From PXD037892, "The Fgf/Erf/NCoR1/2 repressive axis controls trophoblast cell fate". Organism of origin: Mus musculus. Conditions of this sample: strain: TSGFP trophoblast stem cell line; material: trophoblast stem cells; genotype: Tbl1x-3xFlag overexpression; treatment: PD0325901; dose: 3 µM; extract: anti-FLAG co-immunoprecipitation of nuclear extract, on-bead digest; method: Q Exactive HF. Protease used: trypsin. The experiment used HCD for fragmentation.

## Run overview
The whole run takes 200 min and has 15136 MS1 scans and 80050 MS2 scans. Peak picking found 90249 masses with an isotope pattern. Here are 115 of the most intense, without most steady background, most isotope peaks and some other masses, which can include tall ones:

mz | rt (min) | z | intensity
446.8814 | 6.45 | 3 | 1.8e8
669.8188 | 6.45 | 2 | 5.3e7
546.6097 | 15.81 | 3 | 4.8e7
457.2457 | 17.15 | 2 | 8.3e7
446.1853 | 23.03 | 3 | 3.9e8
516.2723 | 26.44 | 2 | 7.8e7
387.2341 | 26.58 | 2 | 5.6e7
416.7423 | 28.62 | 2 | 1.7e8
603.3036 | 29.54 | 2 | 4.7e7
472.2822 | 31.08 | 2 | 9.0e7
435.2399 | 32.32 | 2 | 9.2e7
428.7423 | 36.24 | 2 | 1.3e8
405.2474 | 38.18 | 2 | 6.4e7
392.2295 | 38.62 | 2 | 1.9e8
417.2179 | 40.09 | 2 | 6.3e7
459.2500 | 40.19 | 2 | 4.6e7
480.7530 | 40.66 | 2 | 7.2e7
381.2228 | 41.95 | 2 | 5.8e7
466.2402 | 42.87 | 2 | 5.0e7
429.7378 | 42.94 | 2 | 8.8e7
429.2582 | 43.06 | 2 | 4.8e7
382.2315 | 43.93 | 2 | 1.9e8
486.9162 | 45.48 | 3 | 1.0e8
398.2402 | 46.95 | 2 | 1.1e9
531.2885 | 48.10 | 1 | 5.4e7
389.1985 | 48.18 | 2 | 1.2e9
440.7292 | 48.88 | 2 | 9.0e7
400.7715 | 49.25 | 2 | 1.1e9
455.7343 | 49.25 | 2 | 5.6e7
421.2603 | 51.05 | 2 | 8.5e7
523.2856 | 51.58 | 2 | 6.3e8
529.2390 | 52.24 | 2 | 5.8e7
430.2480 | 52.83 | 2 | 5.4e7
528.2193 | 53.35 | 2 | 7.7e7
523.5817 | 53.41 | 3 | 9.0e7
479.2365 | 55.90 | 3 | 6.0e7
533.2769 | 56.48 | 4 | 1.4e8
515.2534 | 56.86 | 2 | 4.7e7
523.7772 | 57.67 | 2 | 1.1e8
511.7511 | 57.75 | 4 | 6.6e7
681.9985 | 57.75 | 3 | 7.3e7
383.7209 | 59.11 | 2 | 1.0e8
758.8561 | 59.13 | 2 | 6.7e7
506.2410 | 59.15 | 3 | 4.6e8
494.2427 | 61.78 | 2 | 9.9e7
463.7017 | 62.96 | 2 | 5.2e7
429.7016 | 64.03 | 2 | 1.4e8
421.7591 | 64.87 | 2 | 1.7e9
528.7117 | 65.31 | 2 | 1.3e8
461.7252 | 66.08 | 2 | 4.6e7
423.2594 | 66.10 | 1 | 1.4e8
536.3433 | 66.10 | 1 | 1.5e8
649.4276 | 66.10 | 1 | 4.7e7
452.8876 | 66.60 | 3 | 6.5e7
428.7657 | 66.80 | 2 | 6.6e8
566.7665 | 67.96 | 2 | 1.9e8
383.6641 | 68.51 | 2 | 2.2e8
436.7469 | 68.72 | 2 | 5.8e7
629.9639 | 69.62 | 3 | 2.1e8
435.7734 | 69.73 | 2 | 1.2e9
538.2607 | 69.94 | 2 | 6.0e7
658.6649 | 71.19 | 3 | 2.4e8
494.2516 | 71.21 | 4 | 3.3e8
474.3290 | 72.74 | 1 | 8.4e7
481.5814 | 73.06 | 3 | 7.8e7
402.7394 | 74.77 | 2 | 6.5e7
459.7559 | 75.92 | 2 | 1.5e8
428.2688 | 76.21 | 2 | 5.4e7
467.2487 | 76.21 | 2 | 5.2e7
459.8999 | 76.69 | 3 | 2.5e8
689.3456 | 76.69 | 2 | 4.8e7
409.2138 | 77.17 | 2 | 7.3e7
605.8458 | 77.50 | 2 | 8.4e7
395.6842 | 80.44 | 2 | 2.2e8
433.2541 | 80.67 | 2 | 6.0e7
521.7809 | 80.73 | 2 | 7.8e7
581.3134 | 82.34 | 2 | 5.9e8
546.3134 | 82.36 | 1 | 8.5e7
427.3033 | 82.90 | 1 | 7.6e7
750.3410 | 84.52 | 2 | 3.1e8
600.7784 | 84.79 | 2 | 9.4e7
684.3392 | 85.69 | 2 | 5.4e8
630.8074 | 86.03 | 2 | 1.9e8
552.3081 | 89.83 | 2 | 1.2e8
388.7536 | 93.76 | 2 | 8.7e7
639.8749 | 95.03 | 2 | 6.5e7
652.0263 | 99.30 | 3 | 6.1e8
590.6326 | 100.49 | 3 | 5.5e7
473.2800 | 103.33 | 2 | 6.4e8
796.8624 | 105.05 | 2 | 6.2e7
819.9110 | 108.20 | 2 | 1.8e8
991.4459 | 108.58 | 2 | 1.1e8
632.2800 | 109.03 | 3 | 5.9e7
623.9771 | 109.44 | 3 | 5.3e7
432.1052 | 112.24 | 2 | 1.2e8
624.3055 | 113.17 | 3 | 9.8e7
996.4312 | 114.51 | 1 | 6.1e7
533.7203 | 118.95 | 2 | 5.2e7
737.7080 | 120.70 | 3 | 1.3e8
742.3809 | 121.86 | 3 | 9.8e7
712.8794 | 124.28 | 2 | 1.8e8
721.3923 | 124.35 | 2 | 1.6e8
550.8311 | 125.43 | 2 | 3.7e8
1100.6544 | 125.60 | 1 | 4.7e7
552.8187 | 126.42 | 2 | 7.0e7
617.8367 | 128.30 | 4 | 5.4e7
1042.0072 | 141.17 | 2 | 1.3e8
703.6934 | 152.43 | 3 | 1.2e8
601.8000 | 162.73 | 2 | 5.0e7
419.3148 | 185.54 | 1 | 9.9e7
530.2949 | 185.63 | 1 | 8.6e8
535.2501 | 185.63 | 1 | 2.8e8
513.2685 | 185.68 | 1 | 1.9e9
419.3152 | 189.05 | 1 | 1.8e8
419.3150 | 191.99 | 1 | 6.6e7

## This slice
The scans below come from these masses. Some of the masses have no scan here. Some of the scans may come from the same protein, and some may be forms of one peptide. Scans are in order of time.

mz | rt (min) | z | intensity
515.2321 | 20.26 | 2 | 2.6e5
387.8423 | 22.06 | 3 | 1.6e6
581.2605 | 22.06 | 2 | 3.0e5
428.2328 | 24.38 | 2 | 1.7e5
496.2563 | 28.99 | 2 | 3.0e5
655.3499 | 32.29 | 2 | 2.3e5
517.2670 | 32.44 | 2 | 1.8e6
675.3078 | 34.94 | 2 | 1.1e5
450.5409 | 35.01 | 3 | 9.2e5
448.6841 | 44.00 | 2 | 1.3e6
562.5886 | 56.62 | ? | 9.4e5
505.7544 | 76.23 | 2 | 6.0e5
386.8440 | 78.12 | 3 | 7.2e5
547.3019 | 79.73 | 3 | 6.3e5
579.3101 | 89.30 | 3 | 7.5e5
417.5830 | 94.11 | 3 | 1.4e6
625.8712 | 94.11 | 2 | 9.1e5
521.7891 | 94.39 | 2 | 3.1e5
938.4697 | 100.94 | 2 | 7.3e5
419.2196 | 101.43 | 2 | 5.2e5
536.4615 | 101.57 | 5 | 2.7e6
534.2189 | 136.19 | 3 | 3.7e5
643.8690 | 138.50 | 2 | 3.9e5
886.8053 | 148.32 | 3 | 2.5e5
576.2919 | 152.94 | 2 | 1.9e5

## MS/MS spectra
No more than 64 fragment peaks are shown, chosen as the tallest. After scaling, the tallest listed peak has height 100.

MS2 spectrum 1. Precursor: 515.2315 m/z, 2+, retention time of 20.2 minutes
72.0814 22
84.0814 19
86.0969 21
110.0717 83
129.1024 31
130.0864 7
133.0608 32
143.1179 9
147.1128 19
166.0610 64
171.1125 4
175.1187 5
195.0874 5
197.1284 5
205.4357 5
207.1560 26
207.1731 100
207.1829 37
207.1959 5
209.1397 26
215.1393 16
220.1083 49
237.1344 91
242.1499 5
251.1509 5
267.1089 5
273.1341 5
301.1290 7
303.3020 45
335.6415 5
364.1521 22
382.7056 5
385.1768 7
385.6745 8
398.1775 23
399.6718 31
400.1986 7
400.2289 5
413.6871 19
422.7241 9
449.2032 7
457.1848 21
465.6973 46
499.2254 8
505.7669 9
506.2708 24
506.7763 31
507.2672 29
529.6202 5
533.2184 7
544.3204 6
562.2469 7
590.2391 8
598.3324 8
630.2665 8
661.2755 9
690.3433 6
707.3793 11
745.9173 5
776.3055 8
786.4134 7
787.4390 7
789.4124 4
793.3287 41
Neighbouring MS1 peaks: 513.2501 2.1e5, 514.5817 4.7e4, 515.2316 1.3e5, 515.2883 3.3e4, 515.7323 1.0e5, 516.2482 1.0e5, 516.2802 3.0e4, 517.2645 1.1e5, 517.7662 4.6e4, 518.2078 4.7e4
Interpreted peaks: 72.08 is V immonium, 110.07 is H immonium, 133.06 is y1, 209.14 is a2, 237.13 is b2, 385.18 is b6++, 398.18 is y4, 400.20 is b3, 413.69 is b7++, 449.20 is b8++, 457.18 is y8-NH3++, 465.70 is y8++, 499.23 is y5, 533.22 is int. HYMT, 630.27 is y6, 776.31 is y7-NH3, 793.33 is y7
Shortlist:
1. VHYMTHGAN	firm, 99%
Protein: Sal-like protein 4 (Sall4, Q8BX22)

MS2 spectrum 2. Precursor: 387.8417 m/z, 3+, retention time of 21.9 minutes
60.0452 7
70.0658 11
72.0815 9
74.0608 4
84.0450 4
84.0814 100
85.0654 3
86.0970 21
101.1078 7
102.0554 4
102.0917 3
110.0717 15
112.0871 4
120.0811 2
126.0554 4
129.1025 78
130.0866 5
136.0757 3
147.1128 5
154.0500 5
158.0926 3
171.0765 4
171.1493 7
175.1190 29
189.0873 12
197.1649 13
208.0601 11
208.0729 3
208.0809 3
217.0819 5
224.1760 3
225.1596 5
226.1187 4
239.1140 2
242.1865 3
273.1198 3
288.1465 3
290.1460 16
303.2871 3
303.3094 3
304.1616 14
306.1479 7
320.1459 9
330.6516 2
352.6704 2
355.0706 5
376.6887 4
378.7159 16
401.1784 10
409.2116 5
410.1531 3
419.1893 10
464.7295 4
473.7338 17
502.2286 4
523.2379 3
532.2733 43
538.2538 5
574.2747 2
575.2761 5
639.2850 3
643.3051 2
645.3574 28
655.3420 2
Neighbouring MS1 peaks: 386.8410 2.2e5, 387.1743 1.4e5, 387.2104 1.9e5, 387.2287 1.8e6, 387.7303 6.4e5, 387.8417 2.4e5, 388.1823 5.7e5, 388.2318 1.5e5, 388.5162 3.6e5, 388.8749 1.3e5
Interpreted peaks: 74.06 is y1++, 84.05 is E-H2O immonium, 84.08 is K-NH3 immonium, 86.10 is L/I immonium, 101.11 is K immonium, 102.06 is E immonium, 110.07 is H immonium, 112.09 is R-NH3 immonium, 129.10 is y1-H2O, 130.09 is y1-NH3, 147.11 is y1, 320.15 is b5++, 330.65 is y5++, 376.69 is b6++, 401.18 is b3, 410.15 is y3, 502.23 is b4, 523.24 is y4, 639.29 is b5
Shortlist:
1. REDTHIC[+45.9877]NK	good, 90%
Protein: Sal-like protein 4 (Sall4, Q8BX22)

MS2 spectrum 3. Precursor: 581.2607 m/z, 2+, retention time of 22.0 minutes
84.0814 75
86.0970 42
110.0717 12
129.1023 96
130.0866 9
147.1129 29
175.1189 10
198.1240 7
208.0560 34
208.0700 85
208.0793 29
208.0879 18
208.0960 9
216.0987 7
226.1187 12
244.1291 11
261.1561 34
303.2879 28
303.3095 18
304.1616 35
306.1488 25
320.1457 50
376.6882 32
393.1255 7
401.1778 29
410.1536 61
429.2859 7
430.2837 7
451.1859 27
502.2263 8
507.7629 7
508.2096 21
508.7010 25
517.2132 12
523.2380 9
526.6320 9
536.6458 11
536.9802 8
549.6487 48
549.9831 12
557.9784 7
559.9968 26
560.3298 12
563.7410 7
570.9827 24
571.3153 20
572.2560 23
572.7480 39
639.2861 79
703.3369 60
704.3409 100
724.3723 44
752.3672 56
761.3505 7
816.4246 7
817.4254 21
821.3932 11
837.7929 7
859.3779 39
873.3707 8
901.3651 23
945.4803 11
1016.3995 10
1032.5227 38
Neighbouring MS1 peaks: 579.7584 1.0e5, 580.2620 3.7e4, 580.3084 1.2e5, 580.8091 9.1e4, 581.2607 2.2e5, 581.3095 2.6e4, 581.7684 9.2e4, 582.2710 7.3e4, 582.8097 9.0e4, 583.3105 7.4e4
Same neutral mass as scan 2, at another charge and at about the same time. The peaks in common include that scan's b3, b4, b5, b5++, b6++, y1, y3 and y4.
Interpreted peaks: 84.08 is K-NH3 immonium, 86.10 is L/I immonium, 110.07 is H immonium, 129.10 is y1-H2O, 130.09 is y1-NH3, 147.11 is y1, 244.13 is y2-NH3, 261.16 is y2, 320.15 is b5++, 376.69 is b6++, 393.13 is y3-NH3, 401.18 is b3, 410.15 is y3, 451.19 is b7++, 502.23 is b4, 508.21 is b8++, 523.24 is y4, 572.26 is precursor-H2O++, 572.75 is precursor-NH3++, 639.29 is b5, 724.37 is a6, 752.37 is b6, 761.35 is y6, 873.37 is a7, 901.37 is b7
Shortlist:
1. REDTHIC[+45.9877]NK	firm, 99%
Protein: Sal-like protein 4 (Sall4, Q8BX22)

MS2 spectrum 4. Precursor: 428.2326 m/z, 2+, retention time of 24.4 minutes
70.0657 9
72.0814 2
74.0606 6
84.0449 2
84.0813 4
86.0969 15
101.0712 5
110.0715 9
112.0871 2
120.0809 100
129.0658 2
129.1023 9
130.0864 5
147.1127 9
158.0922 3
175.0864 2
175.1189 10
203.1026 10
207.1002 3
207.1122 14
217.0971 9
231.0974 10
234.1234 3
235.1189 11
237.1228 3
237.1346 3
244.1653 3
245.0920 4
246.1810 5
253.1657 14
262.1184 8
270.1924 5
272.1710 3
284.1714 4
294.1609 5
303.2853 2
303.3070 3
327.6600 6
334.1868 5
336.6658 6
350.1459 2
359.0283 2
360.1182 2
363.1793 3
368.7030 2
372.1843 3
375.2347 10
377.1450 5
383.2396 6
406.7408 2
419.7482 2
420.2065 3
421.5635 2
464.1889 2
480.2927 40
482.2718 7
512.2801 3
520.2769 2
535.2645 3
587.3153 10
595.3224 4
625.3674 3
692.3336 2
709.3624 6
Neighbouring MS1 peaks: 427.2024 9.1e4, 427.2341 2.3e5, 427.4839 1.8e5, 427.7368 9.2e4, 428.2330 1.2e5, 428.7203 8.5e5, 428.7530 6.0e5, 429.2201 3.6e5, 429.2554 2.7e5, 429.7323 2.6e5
Interpreted peaks: 74.06 is a1, 84.04 is E-H2O immonium, 84.08 is K-NH3 immonium, 86.10 is L/I immonium, 110.07 is H immonium, 129.10 is y1-H2O, 130.09 is y1-NH3, 147.11 is y1, 203.10 is a2, 231.10 is b2, 284.17 is y2, 368.70 is y6-H2O++, 512.28 is y4, 625.37 is y5
Shortlist:
1. TELIDHK	firm, 98%
Protein: CASP8-associated protein 2 (Casp8ap2, Q9WUF3)
Likely co-fragmented peptide: FNDPHVK (2+, m/z 428.72): 246.18 is y2, 262.12 is b2, 377.15 is b3, 383.24 is y3, 480.29 is y4, 595.32 is y5, 709.36 is y6

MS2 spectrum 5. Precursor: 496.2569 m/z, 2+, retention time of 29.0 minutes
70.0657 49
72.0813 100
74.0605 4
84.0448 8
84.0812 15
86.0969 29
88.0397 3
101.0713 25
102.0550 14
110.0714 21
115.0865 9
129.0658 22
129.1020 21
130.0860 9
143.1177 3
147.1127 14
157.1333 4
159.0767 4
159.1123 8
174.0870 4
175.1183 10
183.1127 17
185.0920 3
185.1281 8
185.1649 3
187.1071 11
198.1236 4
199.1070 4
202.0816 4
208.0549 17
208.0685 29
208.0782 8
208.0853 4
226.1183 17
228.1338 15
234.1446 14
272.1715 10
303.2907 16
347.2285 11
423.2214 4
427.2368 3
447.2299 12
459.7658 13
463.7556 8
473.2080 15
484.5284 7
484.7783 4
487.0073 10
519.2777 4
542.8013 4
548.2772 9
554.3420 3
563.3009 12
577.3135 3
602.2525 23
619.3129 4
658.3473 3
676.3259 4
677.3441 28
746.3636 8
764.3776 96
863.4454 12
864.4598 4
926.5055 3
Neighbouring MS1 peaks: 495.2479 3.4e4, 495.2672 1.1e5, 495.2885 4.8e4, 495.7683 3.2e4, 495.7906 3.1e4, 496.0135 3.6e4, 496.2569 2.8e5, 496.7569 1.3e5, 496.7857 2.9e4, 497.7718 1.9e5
Interpreted peaks: 72.08 is V immonium, 84.04 is E-H2O immonium, 84.08 is K-NH3 immonium, 86.10 is L/I immonium, 101.07 is a2, 102.06 is E immonium, 129.07 is b2, 129.10 is y1-H2O, 130.09 is y1-NH3, 147.11 is y1, 159.11 is int. VS-CO, 174.09 is int. SN-CO, 187.11 is int. VS, 202.08 is int. SN, 228.13 is b3, 234.14 is y2, 347.23 is y3, 423.22 is y8-H2O++, 563.30 is y5, 677.34 is y6, 746.36 is y7-H2O, 764.38 is y7, 863.45 is y8
Shortlist:
1. GAVSNSELSK	firm, 99%
Protein: CASP8-associated protein 2 (Casp8ap2, Q9WUF3)

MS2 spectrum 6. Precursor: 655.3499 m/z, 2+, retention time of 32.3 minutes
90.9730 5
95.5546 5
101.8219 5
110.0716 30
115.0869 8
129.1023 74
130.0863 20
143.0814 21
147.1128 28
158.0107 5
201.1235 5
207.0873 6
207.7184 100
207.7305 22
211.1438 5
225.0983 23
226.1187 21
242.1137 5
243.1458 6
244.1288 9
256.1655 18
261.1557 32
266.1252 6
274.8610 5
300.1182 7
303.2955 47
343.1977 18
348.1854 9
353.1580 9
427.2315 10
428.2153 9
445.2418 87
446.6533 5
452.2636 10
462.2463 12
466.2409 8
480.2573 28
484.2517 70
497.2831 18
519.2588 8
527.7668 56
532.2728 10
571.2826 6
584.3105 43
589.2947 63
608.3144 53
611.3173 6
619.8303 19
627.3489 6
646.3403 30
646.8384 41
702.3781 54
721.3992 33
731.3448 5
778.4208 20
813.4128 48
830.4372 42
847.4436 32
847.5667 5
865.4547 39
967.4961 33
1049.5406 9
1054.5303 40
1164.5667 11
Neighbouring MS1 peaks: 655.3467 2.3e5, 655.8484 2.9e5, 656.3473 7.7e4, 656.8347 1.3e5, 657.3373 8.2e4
Interpreted peaks: 110.07 is H immonium, 115.09 is a2, 129.10 is y1-H2O, 130.09 is y1-NH3, 143.08 is b2, 147.11 is y1, 201.12 is int. LS, 207.09 is int. SH-H2O, 225.10 is int. SH, 242.11 is int. GSP, 243.15 is y2-H2O, 244.13 is y2-NH3, 256.17 is b3, 261.16 is y2, 266.13 is int. HQ, 343.20 is b4, 348.19 is y3, 353.16 is int. SHQ, 427.23 is y4-H2O, 428.22 is y4-NH3, 445.24 is y4, 452.26 is a5, 462.25 is b5-H2O, 466.24 is int. LSHQ, 480.26 is b5, 484.25 is y9++, 519.26 is y10-NH3++, 527.77 is y10++, 532.27 is y5, 571.28 is y6-H2O, 584.31 is y11++, 589.29 is y6, 608.31 is b6, 611.32 is y12-NH3++, 619.83 is y12++, 646.34 is precursor-H2O++, 646.84 is precursor-NH3++, 702.38 is y7, 721.40 is b7, 778.42 is b8, 813.41 is y8-NH3, 830.44 is y8, 847.44 is b9-H2O, 865.45 is b9, 967.50 is y9, 1049.54 is b11, 1054.53 is y10
Shortlist:
1. AALSHQLGSPSNK	good, 90%
Protein: Sal-like protein 4 (Sall4, Q8BX22)

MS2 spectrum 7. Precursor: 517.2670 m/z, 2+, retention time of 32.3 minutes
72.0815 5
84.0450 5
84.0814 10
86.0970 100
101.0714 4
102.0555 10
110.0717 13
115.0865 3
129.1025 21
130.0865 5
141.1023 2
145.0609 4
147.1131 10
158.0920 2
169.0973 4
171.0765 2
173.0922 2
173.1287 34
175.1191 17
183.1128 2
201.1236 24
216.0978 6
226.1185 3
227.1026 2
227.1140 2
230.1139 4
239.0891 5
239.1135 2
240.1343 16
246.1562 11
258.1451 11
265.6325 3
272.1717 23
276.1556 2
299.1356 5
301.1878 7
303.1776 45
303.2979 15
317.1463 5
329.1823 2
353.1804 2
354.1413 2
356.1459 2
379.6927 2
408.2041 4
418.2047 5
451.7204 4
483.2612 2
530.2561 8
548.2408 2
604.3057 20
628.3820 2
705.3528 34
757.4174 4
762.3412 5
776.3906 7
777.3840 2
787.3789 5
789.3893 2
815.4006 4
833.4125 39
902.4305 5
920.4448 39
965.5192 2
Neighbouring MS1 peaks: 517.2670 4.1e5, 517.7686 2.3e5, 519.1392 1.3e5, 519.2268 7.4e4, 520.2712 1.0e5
Interpreted peaks: none made
Shortlist: none found

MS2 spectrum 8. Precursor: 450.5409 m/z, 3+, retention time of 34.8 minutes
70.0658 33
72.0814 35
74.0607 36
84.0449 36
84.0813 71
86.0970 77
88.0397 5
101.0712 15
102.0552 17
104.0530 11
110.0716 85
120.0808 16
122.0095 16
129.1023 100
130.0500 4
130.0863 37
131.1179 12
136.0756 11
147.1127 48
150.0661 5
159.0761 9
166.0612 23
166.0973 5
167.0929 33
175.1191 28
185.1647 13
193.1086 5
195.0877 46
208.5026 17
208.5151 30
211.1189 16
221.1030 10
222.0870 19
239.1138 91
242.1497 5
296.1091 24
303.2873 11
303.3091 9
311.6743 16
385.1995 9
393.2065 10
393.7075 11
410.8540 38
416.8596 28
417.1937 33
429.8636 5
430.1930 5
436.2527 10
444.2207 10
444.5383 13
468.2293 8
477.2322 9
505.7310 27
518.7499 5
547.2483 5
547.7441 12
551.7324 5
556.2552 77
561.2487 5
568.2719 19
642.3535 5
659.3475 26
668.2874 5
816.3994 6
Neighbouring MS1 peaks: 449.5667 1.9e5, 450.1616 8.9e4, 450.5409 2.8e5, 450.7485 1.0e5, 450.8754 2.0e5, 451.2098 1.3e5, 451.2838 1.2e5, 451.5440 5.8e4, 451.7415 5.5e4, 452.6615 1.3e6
Interpreted peaks: 70.07 is P immonium, 74.06 is y1++, 84.04 is E-H2O immonium, 84.08 is K-NH3 immonium, 101.07 is Q immonium, 102.06 is E immonium, 110.07 is H immonium, 120.08 is F immonium, 129.10 is y1-H2O, 130.09 is y1-NH3, 147.11 is y1, 211.12 is a2, 221.10 is b2-H2O, 239.11 is b2, 296.11 is y2, 416.86 is y10+++, 417.19 is y10+++ M+1, 444.22 is int. TGER, 444.54 is precursor-H2O+++, 505.73 is y8++, 518.75 is b9-H2O++, 547.25 is y9-H2O++, 547.74 is y9-NH3++, 556.26 is y9++, 668.29 is y5
Shortlist:
1. THTGERPFQC[+45.9877]K	firm, 99%
Protein: Sal-like protein 4 (Sall4, Q8BX22)

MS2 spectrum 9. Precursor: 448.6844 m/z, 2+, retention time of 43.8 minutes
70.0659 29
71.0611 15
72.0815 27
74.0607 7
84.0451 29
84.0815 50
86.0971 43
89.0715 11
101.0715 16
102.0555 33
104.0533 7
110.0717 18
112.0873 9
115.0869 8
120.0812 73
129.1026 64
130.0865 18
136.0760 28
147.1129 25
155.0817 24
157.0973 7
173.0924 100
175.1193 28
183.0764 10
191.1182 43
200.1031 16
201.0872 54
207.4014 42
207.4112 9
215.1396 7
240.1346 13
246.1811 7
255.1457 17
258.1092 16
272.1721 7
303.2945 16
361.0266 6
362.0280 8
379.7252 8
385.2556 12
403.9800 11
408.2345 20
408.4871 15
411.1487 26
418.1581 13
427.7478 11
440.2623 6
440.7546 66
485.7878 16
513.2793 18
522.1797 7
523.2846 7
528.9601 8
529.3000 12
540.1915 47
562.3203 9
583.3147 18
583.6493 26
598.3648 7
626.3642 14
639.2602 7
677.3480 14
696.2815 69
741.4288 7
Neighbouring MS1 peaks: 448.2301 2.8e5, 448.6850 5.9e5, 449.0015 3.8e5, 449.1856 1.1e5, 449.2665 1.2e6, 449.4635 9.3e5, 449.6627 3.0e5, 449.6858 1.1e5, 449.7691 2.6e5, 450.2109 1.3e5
Interpreted peaks: 72.08 is V immonium, 84.05 is E-H2O immonium, 102.06 is E immonium, 112.09 is R-NH3 immonium, 173.09 is a2, 175.12 is y1, 183.08 is b2-H2O, 201.09 is b2, 258.11 is b3, 411.15 is y3, 522.18 is y4-H2O, 540.19 is y4, 639.26 is y5, 696.28 is y6
Shortlist:
1. AEGVESC[+45.9877]R	firm, 99%
Protein: Sal-like protein 4 (Sall4, Q8BX22)
Likely co-fragmented peptide: RNLELPR (2+, m/z 449.26): 272.17 is y2, 385.26 is y3, 513.28 is b4, 626.36 is b5, 741.43 is y6

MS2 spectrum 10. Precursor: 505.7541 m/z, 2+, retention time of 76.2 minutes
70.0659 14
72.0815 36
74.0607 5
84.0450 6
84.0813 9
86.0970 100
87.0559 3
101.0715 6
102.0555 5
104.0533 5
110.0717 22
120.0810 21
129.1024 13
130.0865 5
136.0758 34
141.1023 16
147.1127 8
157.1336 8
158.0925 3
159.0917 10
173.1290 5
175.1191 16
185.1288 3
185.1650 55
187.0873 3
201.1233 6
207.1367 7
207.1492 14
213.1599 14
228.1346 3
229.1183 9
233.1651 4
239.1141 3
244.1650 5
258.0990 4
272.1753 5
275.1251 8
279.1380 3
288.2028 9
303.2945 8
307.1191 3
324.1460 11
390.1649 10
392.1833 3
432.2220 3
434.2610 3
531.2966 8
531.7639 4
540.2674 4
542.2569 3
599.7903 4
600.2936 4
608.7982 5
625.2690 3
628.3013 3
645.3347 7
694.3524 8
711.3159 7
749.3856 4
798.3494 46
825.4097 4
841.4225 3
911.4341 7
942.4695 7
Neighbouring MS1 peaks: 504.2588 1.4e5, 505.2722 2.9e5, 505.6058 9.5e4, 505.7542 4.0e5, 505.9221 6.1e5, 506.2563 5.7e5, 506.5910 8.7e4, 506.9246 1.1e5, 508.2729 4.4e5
Interpreted peaks: 72.08 is V immonium, 84.05 is Q-NH3 immonium, 84.08 is K-NH3 immonium, 86.10 is L/I immonium, 101.07 is Q immonium, 129.10 is y1-H2O, 130.09 is y1-NH3, 147.11 is y1, 173.13 is int. LS-CO, 185.17 is a2, 201.12 is int. LS, 213.16 is b2, 434.26 is y4, 711.32 is y6, 798.35 is y7, 911.43 is y8
Shortlist:
1. VLSC[+45.9877]QSSLK	firm, 99%
Protein: Sal-like protein 4 (Sall4, Q8BX22)

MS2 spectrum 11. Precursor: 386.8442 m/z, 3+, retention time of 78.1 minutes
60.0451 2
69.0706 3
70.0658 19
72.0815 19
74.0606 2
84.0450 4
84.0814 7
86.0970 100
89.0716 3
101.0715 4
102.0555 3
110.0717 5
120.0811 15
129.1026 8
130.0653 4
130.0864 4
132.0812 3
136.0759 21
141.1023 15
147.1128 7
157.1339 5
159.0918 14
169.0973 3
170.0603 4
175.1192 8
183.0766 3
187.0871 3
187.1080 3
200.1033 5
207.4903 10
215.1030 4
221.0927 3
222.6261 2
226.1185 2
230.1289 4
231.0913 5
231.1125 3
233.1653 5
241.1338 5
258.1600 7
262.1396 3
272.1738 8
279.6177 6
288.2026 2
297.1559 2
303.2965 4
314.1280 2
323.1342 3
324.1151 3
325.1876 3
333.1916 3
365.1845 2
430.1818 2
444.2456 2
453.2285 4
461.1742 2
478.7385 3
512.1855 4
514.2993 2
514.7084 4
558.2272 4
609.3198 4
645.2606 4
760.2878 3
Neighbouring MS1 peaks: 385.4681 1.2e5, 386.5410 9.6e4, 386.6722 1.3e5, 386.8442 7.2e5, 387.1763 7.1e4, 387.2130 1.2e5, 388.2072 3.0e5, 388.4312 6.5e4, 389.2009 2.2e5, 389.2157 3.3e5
Interpreted peaks: 60.05 is S immonium, 70.07 is P immonium, 72.08 is V immonium, 86.10 is L/I immonium, 110.07 is H immonium, 159.09 is W immonium, 175.12 is y1, 187.11 is int. VD-CO, 215.10 is int. VD, 231.09 is y3++, 272.17 is a2, 279.62 is y4++, 314.13 is y5-H2O++, 323.13 is y5++, 324.12 is y2, 430.18 is y7++, 461.17 is y3, 514.71 is y8-NH3++, 558.23 is y4, 645.26 is y5, 760.29 is y6
Shortlist:
1. IWVDSPHC[+45.9877]R	firm, 99%
Protein: Integrator complex subunit 1 (Ints1, Q6P4S8)

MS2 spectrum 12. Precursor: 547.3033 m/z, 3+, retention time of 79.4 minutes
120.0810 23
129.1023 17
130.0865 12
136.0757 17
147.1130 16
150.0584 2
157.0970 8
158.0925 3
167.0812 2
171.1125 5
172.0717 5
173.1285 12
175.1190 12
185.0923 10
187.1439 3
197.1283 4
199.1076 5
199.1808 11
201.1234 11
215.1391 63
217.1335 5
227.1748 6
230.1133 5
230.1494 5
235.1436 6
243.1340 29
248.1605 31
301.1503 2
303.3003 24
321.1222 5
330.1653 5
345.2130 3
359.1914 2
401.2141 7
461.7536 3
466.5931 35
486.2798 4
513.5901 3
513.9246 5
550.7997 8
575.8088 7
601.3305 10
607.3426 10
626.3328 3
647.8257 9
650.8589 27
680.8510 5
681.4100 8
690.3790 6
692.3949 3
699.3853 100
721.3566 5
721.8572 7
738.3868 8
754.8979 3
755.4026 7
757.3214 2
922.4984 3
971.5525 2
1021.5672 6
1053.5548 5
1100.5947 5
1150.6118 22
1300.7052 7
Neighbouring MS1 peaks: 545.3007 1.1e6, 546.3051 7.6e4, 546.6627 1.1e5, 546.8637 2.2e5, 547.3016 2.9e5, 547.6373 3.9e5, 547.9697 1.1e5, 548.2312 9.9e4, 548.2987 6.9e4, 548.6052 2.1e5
Interpreted peaks: 129.10 is y1-H2O, 130.09 is y1-NH3, 147.11 is y1, 157.10 is int. PS-CO, 167.08 is int. PS-H2O, 173.13 is int. SL-CO, 185.09 is int. PS, 201.12 is int. SL, 215.14 is a2, 230.15 is y2-H2O, 243.13 is b2, 248.16 is y2, 330.17 is int. SLE, 359.19 is y3-H2O, 466.59 is y12+++, 486.28 is y8++, 550.80 is y9++, 607.34 is y10++, 650.86 is y11++, 690.38 is y12-H2O++, 699.39 is y12++, 738.39 is b13-H2O++, 754.90 is y13-H2O++, 971.55 is y8, 1100.59 is y9, 1300.71 is y11
Shortlist:
1. LEPSLEERPIVETK	firm, 98%
Protein: CASP8-associated protein 2 (Casp8ap2, Q9WUF3)

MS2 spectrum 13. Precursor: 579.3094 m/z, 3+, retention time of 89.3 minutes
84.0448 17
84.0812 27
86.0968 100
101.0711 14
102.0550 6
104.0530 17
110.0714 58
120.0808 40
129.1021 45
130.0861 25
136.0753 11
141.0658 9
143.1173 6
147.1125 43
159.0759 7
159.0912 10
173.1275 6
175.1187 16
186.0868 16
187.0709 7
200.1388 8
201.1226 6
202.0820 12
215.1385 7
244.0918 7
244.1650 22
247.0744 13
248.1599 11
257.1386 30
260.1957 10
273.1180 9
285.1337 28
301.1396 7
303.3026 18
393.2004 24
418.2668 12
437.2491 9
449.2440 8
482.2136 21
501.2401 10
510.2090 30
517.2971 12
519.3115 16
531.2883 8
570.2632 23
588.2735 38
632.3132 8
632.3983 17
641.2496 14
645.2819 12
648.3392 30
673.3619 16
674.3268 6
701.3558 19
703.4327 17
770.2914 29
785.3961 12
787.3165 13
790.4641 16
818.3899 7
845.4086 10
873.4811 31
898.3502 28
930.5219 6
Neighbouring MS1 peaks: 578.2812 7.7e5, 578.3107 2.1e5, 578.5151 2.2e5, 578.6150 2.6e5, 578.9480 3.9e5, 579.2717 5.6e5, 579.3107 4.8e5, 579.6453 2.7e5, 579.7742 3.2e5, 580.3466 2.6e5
Interpreted peaks: 84.08 is K-NH3 immonium, 86.10 is L/I immonium, 129.10 is y1-H2O, 130.09 is y1-NH3, 147.11 is y1, 201.12 is y4-NH3++, 248.16 is y2, 418.27 is y4, 501.24 is b5, 519.31 is y5, 570.26 is b6-H2O, 588.27 is b6, 632.40 is y6, 673.36 is a7, 701.36 is b7, 703.43 is y7, 790.46 is y8, 845.41 is b9, 930.52 is y10-H2O
Shortlist:
1. RDASASLSGTSALTGLTK	firm, 99%
Protein: Integrator complex subunit 1 (Ints1, Q6P4S8)

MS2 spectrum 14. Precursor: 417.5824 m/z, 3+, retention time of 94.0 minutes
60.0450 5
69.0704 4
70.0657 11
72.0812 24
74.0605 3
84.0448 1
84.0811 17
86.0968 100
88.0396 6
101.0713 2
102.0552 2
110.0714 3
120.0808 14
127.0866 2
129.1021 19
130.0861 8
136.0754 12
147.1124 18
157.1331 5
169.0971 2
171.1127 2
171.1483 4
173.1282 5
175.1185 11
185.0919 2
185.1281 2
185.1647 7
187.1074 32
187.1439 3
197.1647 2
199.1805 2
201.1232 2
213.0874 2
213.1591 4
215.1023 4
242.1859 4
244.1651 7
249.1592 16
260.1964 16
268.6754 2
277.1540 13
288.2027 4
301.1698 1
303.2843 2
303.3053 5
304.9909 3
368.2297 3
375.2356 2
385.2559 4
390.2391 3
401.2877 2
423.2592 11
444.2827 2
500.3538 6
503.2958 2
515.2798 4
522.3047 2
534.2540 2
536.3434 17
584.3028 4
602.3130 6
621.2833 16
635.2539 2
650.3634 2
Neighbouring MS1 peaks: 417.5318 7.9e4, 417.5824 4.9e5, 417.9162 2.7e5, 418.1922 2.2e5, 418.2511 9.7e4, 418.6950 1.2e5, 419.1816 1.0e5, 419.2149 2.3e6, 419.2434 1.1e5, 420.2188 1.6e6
Interpreted peaks: 60.05 is S immonium, 74.06 is y1++, 84.08 is K-NH3 immonium, 86.10 is L/I immonium, 88.04 is D immonium, 129.10 is y1-H2O, 130.09 is y1-NH3, 136.08 is Y immonium, 147.11 is y1, 171.11 is int. LG, 173.13 is int. SI-CO, 201.12 is int. SI, 242.19 is b2, 249.16 is int. LY-CO, 260.20 is y2, 268.68 is y4++, 277.15 is int. LY, 390.24 is int. ILY, 423.26 is y3, 515.28 is b5, 536.34 is y4, 584.30 is b6-H2O, 602.31 is b6
Shortlist:
1. KLGTDSILYLK	firm, 99%
Protein: Sal-like protein 4 (Sall4, Q8BX22)

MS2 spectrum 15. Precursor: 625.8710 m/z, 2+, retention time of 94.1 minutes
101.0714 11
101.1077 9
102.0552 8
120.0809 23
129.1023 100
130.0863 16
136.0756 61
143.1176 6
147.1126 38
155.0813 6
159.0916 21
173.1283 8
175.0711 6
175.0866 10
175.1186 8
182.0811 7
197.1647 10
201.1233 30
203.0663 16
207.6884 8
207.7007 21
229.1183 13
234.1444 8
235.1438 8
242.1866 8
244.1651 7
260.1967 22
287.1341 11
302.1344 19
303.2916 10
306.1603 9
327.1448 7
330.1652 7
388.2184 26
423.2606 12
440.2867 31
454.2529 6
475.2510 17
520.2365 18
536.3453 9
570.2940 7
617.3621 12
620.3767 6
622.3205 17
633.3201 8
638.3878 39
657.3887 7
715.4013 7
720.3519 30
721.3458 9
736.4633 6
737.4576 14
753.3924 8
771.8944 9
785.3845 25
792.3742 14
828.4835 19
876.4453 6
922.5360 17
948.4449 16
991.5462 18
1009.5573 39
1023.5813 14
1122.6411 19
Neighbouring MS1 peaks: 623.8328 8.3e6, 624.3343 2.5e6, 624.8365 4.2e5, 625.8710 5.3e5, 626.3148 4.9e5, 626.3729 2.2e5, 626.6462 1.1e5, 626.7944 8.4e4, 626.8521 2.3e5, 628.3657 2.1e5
The same neutral mass as scan 14, in a different charge state and at about the same time. Shared peaks include scan 14's b2, y1, y2, y3 and y4.
Interpreted peaks: 101.11 is a1, 129.10 is y1-H2O, 130.09 is y1-NH3, 136.08 is Y immonium, 147.11 is y1, 242.19 is b2, 260.20 is y2, 423.26 is y3, 536.35 is y4, 617.36 is precursor-NH3++, 715.40 is b7, 736.46 is y6, 828.48 is b8, 991.55 is b9, 1009.56 is y9, 1122.64 is y10
Shortlist:
1. KLGTDSILYLK	firm, 99%
Protein: Sal-like protein 4 (Sall4, Q8BX22)
Likely co-fragmented peptide: SDVYYFSPSGK (2+, m/z 625.29): 203.07 is b2, 302.13 is b3, 388.22 is y4, 475.25 is y5, 622.32 is y6, 785.38 is y7, 948.44 is y8

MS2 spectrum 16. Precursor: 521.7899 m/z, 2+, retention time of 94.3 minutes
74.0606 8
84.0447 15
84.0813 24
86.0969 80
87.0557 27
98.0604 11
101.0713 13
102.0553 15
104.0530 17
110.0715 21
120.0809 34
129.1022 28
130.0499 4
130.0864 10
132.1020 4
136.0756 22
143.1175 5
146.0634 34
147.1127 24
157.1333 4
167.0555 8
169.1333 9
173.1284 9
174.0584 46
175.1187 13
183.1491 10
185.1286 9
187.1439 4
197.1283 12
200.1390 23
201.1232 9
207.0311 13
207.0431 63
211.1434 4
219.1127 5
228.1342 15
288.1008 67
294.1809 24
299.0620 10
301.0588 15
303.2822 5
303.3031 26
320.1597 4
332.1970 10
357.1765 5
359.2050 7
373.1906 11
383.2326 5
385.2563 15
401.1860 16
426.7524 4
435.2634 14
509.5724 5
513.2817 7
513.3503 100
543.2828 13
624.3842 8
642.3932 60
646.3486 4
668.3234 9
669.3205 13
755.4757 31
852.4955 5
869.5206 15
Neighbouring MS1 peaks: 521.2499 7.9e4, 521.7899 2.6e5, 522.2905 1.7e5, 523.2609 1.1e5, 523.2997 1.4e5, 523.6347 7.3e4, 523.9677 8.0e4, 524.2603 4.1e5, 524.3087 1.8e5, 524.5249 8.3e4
Interpreted peaks: 84.04 is E-H2O immonium, 84.08 is K-NH3 immonium, 86.10 is L/I immonium, 87.06 is N immonium, 102.06 is E immonium, 104.05 is M immonium, 129.10 is y1-H2O, 130.09 is y1-NH3, 146.06 is a1, 147.11 is y1, 174.06 is b1, 183.15 is int. PL-CO, 200.14 is int. NL-CO, 211.14 is int. PL, 228.13 is int. NL, 288.10 is b2, 357.18 is int. NLE, 373.19 is a3, 401.19 is b3, 426.75 is y7-NH3++, 435.26 is y7++, 513.35 is y4, 624.38 is y5-H2O, 642.39 is y5, 755.48 is y6, 852.50 is y7-NH3, 869.52 is y7
Shortlist:
1. [+42.0106]-MNLEPLRK	firm, 99%
Protein: Cell division cycle protein 16 homolog (Cdc16, Q8R349)

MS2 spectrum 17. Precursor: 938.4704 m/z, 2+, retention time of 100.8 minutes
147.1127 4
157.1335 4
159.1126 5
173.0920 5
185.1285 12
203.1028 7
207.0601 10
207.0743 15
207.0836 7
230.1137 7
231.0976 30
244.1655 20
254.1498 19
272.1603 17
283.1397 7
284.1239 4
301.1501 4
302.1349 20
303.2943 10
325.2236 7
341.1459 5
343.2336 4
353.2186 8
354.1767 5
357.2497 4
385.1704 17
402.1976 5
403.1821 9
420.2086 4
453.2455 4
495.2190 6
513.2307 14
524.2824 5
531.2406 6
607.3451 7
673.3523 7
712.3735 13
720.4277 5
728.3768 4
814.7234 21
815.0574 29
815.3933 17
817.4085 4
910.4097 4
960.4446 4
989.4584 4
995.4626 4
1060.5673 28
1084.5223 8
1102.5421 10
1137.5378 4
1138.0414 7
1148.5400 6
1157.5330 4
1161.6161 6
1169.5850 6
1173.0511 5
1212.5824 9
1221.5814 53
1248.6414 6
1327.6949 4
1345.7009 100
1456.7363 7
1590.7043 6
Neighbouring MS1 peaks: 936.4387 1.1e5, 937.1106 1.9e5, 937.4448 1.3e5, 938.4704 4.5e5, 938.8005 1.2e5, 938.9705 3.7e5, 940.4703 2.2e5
Interpreted peaks: 147.11 is y1, 173.09 is int. AT, 203.10 is a2, 230.11 is int. TQ, 231.10 is b2, 244.17 is y2, 283.14 is int. ATQ-H2O, 284.12 is b3-H2O, 301.15 is int. ATQ, 302.13 is b3, 341.15 is int. PQD, 357.25 is y3, 385.17 is b4-H2O, 403.18 is b4, 513.23 is b5-H2O, 531.24 is b5, 607.35 is y5, 673.35 is y12++, 720.43 is y6, 728.38 is y13-H2O++, 1060.57 is y9, 1161.62 is y10, 1248.64 is y11, 1327.69 is y12-H2O, 1345.70 is y12, 1456.74 is y13-NH3
Shortlist:
1. TEATQPSTPQDISYLPK	firm, 99%
Protein: Sal-like protein 4 (Sall4, Q8BX22)

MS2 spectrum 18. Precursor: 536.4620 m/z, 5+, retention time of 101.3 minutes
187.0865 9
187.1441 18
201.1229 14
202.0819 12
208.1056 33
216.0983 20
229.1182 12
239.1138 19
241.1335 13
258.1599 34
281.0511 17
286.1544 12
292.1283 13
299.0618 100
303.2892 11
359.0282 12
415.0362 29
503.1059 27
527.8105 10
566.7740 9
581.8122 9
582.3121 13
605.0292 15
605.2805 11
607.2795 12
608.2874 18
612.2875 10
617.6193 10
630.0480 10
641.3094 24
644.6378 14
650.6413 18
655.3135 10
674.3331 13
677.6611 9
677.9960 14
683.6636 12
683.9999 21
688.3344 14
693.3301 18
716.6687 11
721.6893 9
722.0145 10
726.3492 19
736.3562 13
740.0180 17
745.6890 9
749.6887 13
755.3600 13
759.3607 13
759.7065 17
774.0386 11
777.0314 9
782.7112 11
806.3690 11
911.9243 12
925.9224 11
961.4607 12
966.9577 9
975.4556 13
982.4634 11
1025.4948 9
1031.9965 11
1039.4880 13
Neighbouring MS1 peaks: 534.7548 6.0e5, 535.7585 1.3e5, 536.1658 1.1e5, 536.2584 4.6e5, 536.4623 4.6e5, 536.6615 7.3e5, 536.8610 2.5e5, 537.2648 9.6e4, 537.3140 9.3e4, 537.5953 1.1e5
Interpreted peaks: none made
Shortlist: unassigned

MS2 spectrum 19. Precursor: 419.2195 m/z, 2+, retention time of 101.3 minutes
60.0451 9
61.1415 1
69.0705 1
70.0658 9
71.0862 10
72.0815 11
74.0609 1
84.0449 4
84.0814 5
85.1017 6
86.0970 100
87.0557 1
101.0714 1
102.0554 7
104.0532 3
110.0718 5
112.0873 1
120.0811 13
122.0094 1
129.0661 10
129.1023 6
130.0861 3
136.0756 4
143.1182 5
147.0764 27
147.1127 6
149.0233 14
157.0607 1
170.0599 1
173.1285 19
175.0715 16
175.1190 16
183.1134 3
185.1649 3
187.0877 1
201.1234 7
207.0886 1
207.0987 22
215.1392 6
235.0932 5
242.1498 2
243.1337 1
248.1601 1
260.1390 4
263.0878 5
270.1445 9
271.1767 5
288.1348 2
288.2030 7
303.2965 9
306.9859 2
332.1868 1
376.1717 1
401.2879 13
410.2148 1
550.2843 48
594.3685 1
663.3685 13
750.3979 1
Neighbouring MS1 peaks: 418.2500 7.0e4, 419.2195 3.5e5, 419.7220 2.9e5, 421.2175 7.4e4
Interpreted peaks: 60.05 is a1, 86.10 is L/I immonium, 112.09 is R-NH3 immonium, 147.08 is a2, 157.06 is b2-H2O, 173.13 is int. SI-CO, 175.07 is b2, 175.12 is y1, 183.11 is int. SI-H2O, 201.12 is int. SI, 235.09 is int. IC[+45.9877]-CO, 263.09 is int. IC[+45.9877], 270.14 is b3-H2O, 271.18 is y2-NH3, 288.20 is y2, 332.19 is y5++, 376.17 is int. IC[+45.9877]L, 401.29 is y3, 410.21 is precursor-H2O++, 550.28 is y4, 663.37 is y5, 750.40 is y6
Shortlist:
1. SSIC[+45.9877]LLR	firm, 99%
Protein: Cell division cycle protein 16 homolog (Cdc16, Q8R349) (or a close relative)

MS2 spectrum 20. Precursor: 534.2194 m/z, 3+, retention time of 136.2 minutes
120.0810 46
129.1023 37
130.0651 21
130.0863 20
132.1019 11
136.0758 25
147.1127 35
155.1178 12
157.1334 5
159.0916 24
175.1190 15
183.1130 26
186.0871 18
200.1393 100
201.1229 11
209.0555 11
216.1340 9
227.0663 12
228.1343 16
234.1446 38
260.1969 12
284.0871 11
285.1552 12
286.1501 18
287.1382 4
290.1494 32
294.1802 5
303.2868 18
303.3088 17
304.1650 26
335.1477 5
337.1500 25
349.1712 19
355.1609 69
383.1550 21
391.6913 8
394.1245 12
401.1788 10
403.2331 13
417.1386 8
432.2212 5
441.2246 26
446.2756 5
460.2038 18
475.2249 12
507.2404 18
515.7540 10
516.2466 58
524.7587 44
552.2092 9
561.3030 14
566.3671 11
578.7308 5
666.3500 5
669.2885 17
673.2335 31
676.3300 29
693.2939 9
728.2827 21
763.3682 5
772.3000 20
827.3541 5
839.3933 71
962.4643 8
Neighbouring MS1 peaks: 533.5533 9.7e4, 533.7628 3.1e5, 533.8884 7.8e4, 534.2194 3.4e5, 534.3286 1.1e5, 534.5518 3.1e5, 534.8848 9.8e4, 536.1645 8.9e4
Interpreted peaks: 120.08 is F immonium, 129.10 is y1-H2O, 130.09 is y1-NH3, 147.11 is y1, 294.18 is y2, 578.73 is b10++, 673.23 is y5, 728.28 is b6, 772.30 is y6, 827.35 is b7
Shortlist:
1. VVHC[+45.9877]DQVVDDC[+45.9877]FK with an M+2 precursor	fair, 80%
2. anything else	speculative, 20%
Protein: CASP8-associated protein 2 (Casp8ap2, Q9WUF3), if the peptide is right

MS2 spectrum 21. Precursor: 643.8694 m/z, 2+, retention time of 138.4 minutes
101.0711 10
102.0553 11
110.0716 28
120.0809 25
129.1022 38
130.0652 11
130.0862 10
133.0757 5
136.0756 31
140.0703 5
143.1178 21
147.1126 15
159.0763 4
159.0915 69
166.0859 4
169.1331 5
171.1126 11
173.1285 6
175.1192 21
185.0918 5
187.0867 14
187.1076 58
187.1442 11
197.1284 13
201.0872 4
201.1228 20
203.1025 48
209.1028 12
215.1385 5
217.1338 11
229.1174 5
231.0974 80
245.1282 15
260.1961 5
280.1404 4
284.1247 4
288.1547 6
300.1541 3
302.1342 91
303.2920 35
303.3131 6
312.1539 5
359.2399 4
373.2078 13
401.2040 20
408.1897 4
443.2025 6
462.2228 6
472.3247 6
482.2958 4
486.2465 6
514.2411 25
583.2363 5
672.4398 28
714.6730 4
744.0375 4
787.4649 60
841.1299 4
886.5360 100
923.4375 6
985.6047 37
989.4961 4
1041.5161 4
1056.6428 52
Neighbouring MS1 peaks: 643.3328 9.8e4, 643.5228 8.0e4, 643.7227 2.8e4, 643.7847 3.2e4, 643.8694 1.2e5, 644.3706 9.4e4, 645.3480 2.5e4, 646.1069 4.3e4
Interpreted peaks: 102.06 is E immonium, 143.12 is int. AV-CO, 171.11 is int. AV, 173.13 is int. SI-CO, 175.12 is y1, 201.09 is int. EA, 201.12 is int. SI, 203.10 is a2, 231.10 is b2, 284.12 is b3-H2O, 300.15 is int. EAV, 302.13 is b3, 359.24 is y3, 373.21 is a4, 401.20 is b4, 472.32 is y4, 672.44 is y6, 787.46 is y7, 886.54 is y8, 985.60 is y9, 1056.64 is y10
Shortlist:
1. TEAVVDSILAIR	firm, 99%
Protein: T-complex protein 1 subunit zeta (Cct6a, P80317)

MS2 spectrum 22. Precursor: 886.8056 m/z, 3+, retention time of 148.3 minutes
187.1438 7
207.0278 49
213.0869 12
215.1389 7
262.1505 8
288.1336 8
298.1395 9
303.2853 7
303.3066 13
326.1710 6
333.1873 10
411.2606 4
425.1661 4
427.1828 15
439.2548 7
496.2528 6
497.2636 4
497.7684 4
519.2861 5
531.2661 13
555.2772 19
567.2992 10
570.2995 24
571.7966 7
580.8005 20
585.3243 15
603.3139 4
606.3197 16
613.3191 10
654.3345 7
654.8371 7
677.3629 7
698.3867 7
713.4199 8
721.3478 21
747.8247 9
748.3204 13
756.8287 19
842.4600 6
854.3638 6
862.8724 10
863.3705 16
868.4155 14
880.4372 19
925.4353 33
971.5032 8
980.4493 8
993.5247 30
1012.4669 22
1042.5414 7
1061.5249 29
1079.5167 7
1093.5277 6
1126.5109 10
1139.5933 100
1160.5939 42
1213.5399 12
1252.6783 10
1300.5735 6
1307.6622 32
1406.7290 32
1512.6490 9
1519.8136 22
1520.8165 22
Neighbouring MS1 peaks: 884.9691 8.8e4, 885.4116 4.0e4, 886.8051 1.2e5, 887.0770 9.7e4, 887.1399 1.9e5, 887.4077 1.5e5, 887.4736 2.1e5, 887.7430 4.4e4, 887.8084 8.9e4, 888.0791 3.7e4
Interpreted peaks: 187.14 is a2, 213.09 is int. DP, 215.14 is b2, 298.14 is int. PAE, 326.17 is int. PVE, 427.18 is int. PAEE, 439.25 is int. PVEI, 531.27 is b10++, 555.28 is int. PAEEK, 570.30 is y10++, 571.80 is b11-H2O++, 580.80 is b11++, 585.32 is y5, 654.33 is b12++, 654.84 is b12++ M+1, 677.36 is b6, 713.42 is y6, 842.46 is y7, 971.50 is y8, 1042.54 is y9, 1061.52 is b10, 1139.59 is y10, 1160.59 is b11, 1252.68 is y11, 1307.66 is b12, 1406.73 is b13, 1519.81 is b14, 1520.82 is b14 M+1
Shortlist:
1. TILPHDPTADVFVIPAEEKPVEIQ	firm, 99%
Protein: Ribosome biogenesis protein BRX1 homolog (Brix1, Q9DCA5)

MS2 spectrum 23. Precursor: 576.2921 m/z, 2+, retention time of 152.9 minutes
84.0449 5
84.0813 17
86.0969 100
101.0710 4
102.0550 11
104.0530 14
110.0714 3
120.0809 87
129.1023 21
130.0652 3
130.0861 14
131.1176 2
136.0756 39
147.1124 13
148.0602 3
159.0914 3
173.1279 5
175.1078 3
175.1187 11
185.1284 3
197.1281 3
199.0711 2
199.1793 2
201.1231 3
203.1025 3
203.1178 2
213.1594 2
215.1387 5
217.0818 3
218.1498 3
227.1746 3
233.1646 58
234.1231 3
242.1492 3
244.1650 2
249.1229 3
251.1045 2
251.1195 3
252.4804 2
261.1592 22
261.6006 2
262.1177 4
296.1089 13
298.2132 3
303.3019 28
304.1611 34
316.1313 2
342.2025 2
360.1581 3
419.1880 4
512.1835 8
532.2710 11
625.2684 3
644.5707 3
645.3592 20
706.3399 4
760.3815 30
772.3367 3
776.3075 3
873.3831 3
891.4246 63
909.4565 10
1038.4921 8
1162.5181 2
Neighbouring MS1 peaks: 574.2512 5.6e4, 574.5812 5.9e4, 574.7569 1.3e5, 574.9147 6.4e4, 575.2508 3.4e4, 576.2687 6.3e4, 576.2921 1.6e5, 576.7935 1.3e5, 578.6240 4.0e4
Interpreted peaks: 84.04 is E-H2O immonium, 86.10 is L/I immonium, 102.06 is E immonium, 104.05 is M immonium, 120.08 is F immonium, 175.12 is y1, 199.18 is int. LL-CO, 227.17 is int. LL, 233.16 is a2, 261.16 is b2, 304.16 is y2, 342.20 is int. DLL, 360.16 is int. MDL, 419.19 is y3, 532.27 is y4, 645.36 is y5, 760.38 is y6, 891.42 is y7, 1038.49 is y8
Shortlist:
1. LFMDLLDER	firm, 99%
Protein: U3 small nucleolar RNA-associated protein 4 homolog (Utp4, Q8R2N2)

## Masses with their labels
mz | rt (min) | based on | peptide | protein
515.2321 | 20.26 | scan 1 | VHYMTHGAN | Sall4
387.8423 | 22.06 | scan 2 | REDTHIC[+45.9877]NK | Sall4
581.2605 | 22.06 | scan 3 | REDTHIC[+45.9877]NK | Sall4
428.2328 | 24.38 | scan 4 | TELIDHK | Casp8ap2
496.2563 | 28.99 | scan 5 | GAVSNSELSK | Casp8ap2
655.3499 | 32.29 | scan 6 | AALSHQLGSPSNK | Sall4
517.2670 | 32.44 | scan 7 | unknown | -
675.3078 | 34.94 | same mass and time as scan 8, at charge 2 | THTGERPFQC[+45.9877]K | Sall4
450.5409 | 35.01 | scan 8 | THTGERPFQC[+45.9877]K | Sall4
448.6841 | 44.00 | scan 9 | AEGVESC[+45.9877]R | Sall4
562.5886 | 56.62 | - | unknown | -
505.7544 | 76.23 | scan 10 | VLSC[+45.9877]QSSLK | Sall4
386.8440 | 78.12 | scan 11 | IWVDSPHC[+45.9877]R | Ints1
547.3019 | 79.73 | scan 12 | LEPSLEERPIVETK | Casp8ap2
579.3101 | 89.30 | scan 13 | RDASASLSGTSALTGLTK | Ints1
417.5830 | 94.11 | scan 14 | KLGTDSILYLK | Sall4
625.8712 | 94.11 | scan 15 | KLGTDSILYLK | Sall4
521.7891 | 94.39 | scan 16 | [+42.0106]-MNLEPLRK | Cdc16
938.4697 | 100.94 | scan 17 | TEATQPSTPQDISYLPK | Sall4
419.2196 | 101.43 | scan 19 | SSIC[+45.9877]LLR | Cdc16 (or a close relative)
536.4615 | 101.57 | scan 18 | unknown | -
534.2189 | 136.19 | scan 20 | VVHC[+45.9877]DQVVDDC[+45.9877]FK with an M+2 precursor (uncertain) | Casp8ap2, if the peptide is right
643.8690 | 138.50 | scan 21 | TEAVVDSILAIR | Cct6a
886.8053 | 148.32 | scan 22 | TILPHDPTADVFVIPAEEKPVEIQ | Brix1
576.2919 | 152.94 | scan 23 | LFMDLLDER | Utp4

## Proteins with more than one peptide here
- Scans 1, 2, 3, 6, 8, 9, 10, 14, 15 and 17: 8 peptides of Sal-like protein 4 (Sall4, Q8BX22). These scans cover residues 64-72, 114-126, 141-168, 581-589, 594-604, 817-824 and 925-933 of its 1067 residues.
- Scans 4, 5 and 12: 3 peptides of CASP8-associated protein 2 (Casp8ap2, Q9WUF3). These scans cover residues 515-524, 769-782 and 802-808 of its 1962 residues. Scan 20 may belong here too.
- Scans 11 and 13: 2 peptides of Integrator complex subunit 1 (Ints1, Q6P4S8). These scans cover residues 59-76 and 239-247 of its 2195 residues.
- Scans 16 and 19: 2 peptides of Cell division cycle protein 16 homolog (Cdc16, Q8R349). These scans cover residues 1-8 and 130-136 of its 620 residues. 1 of the peptides could also come from a close relative.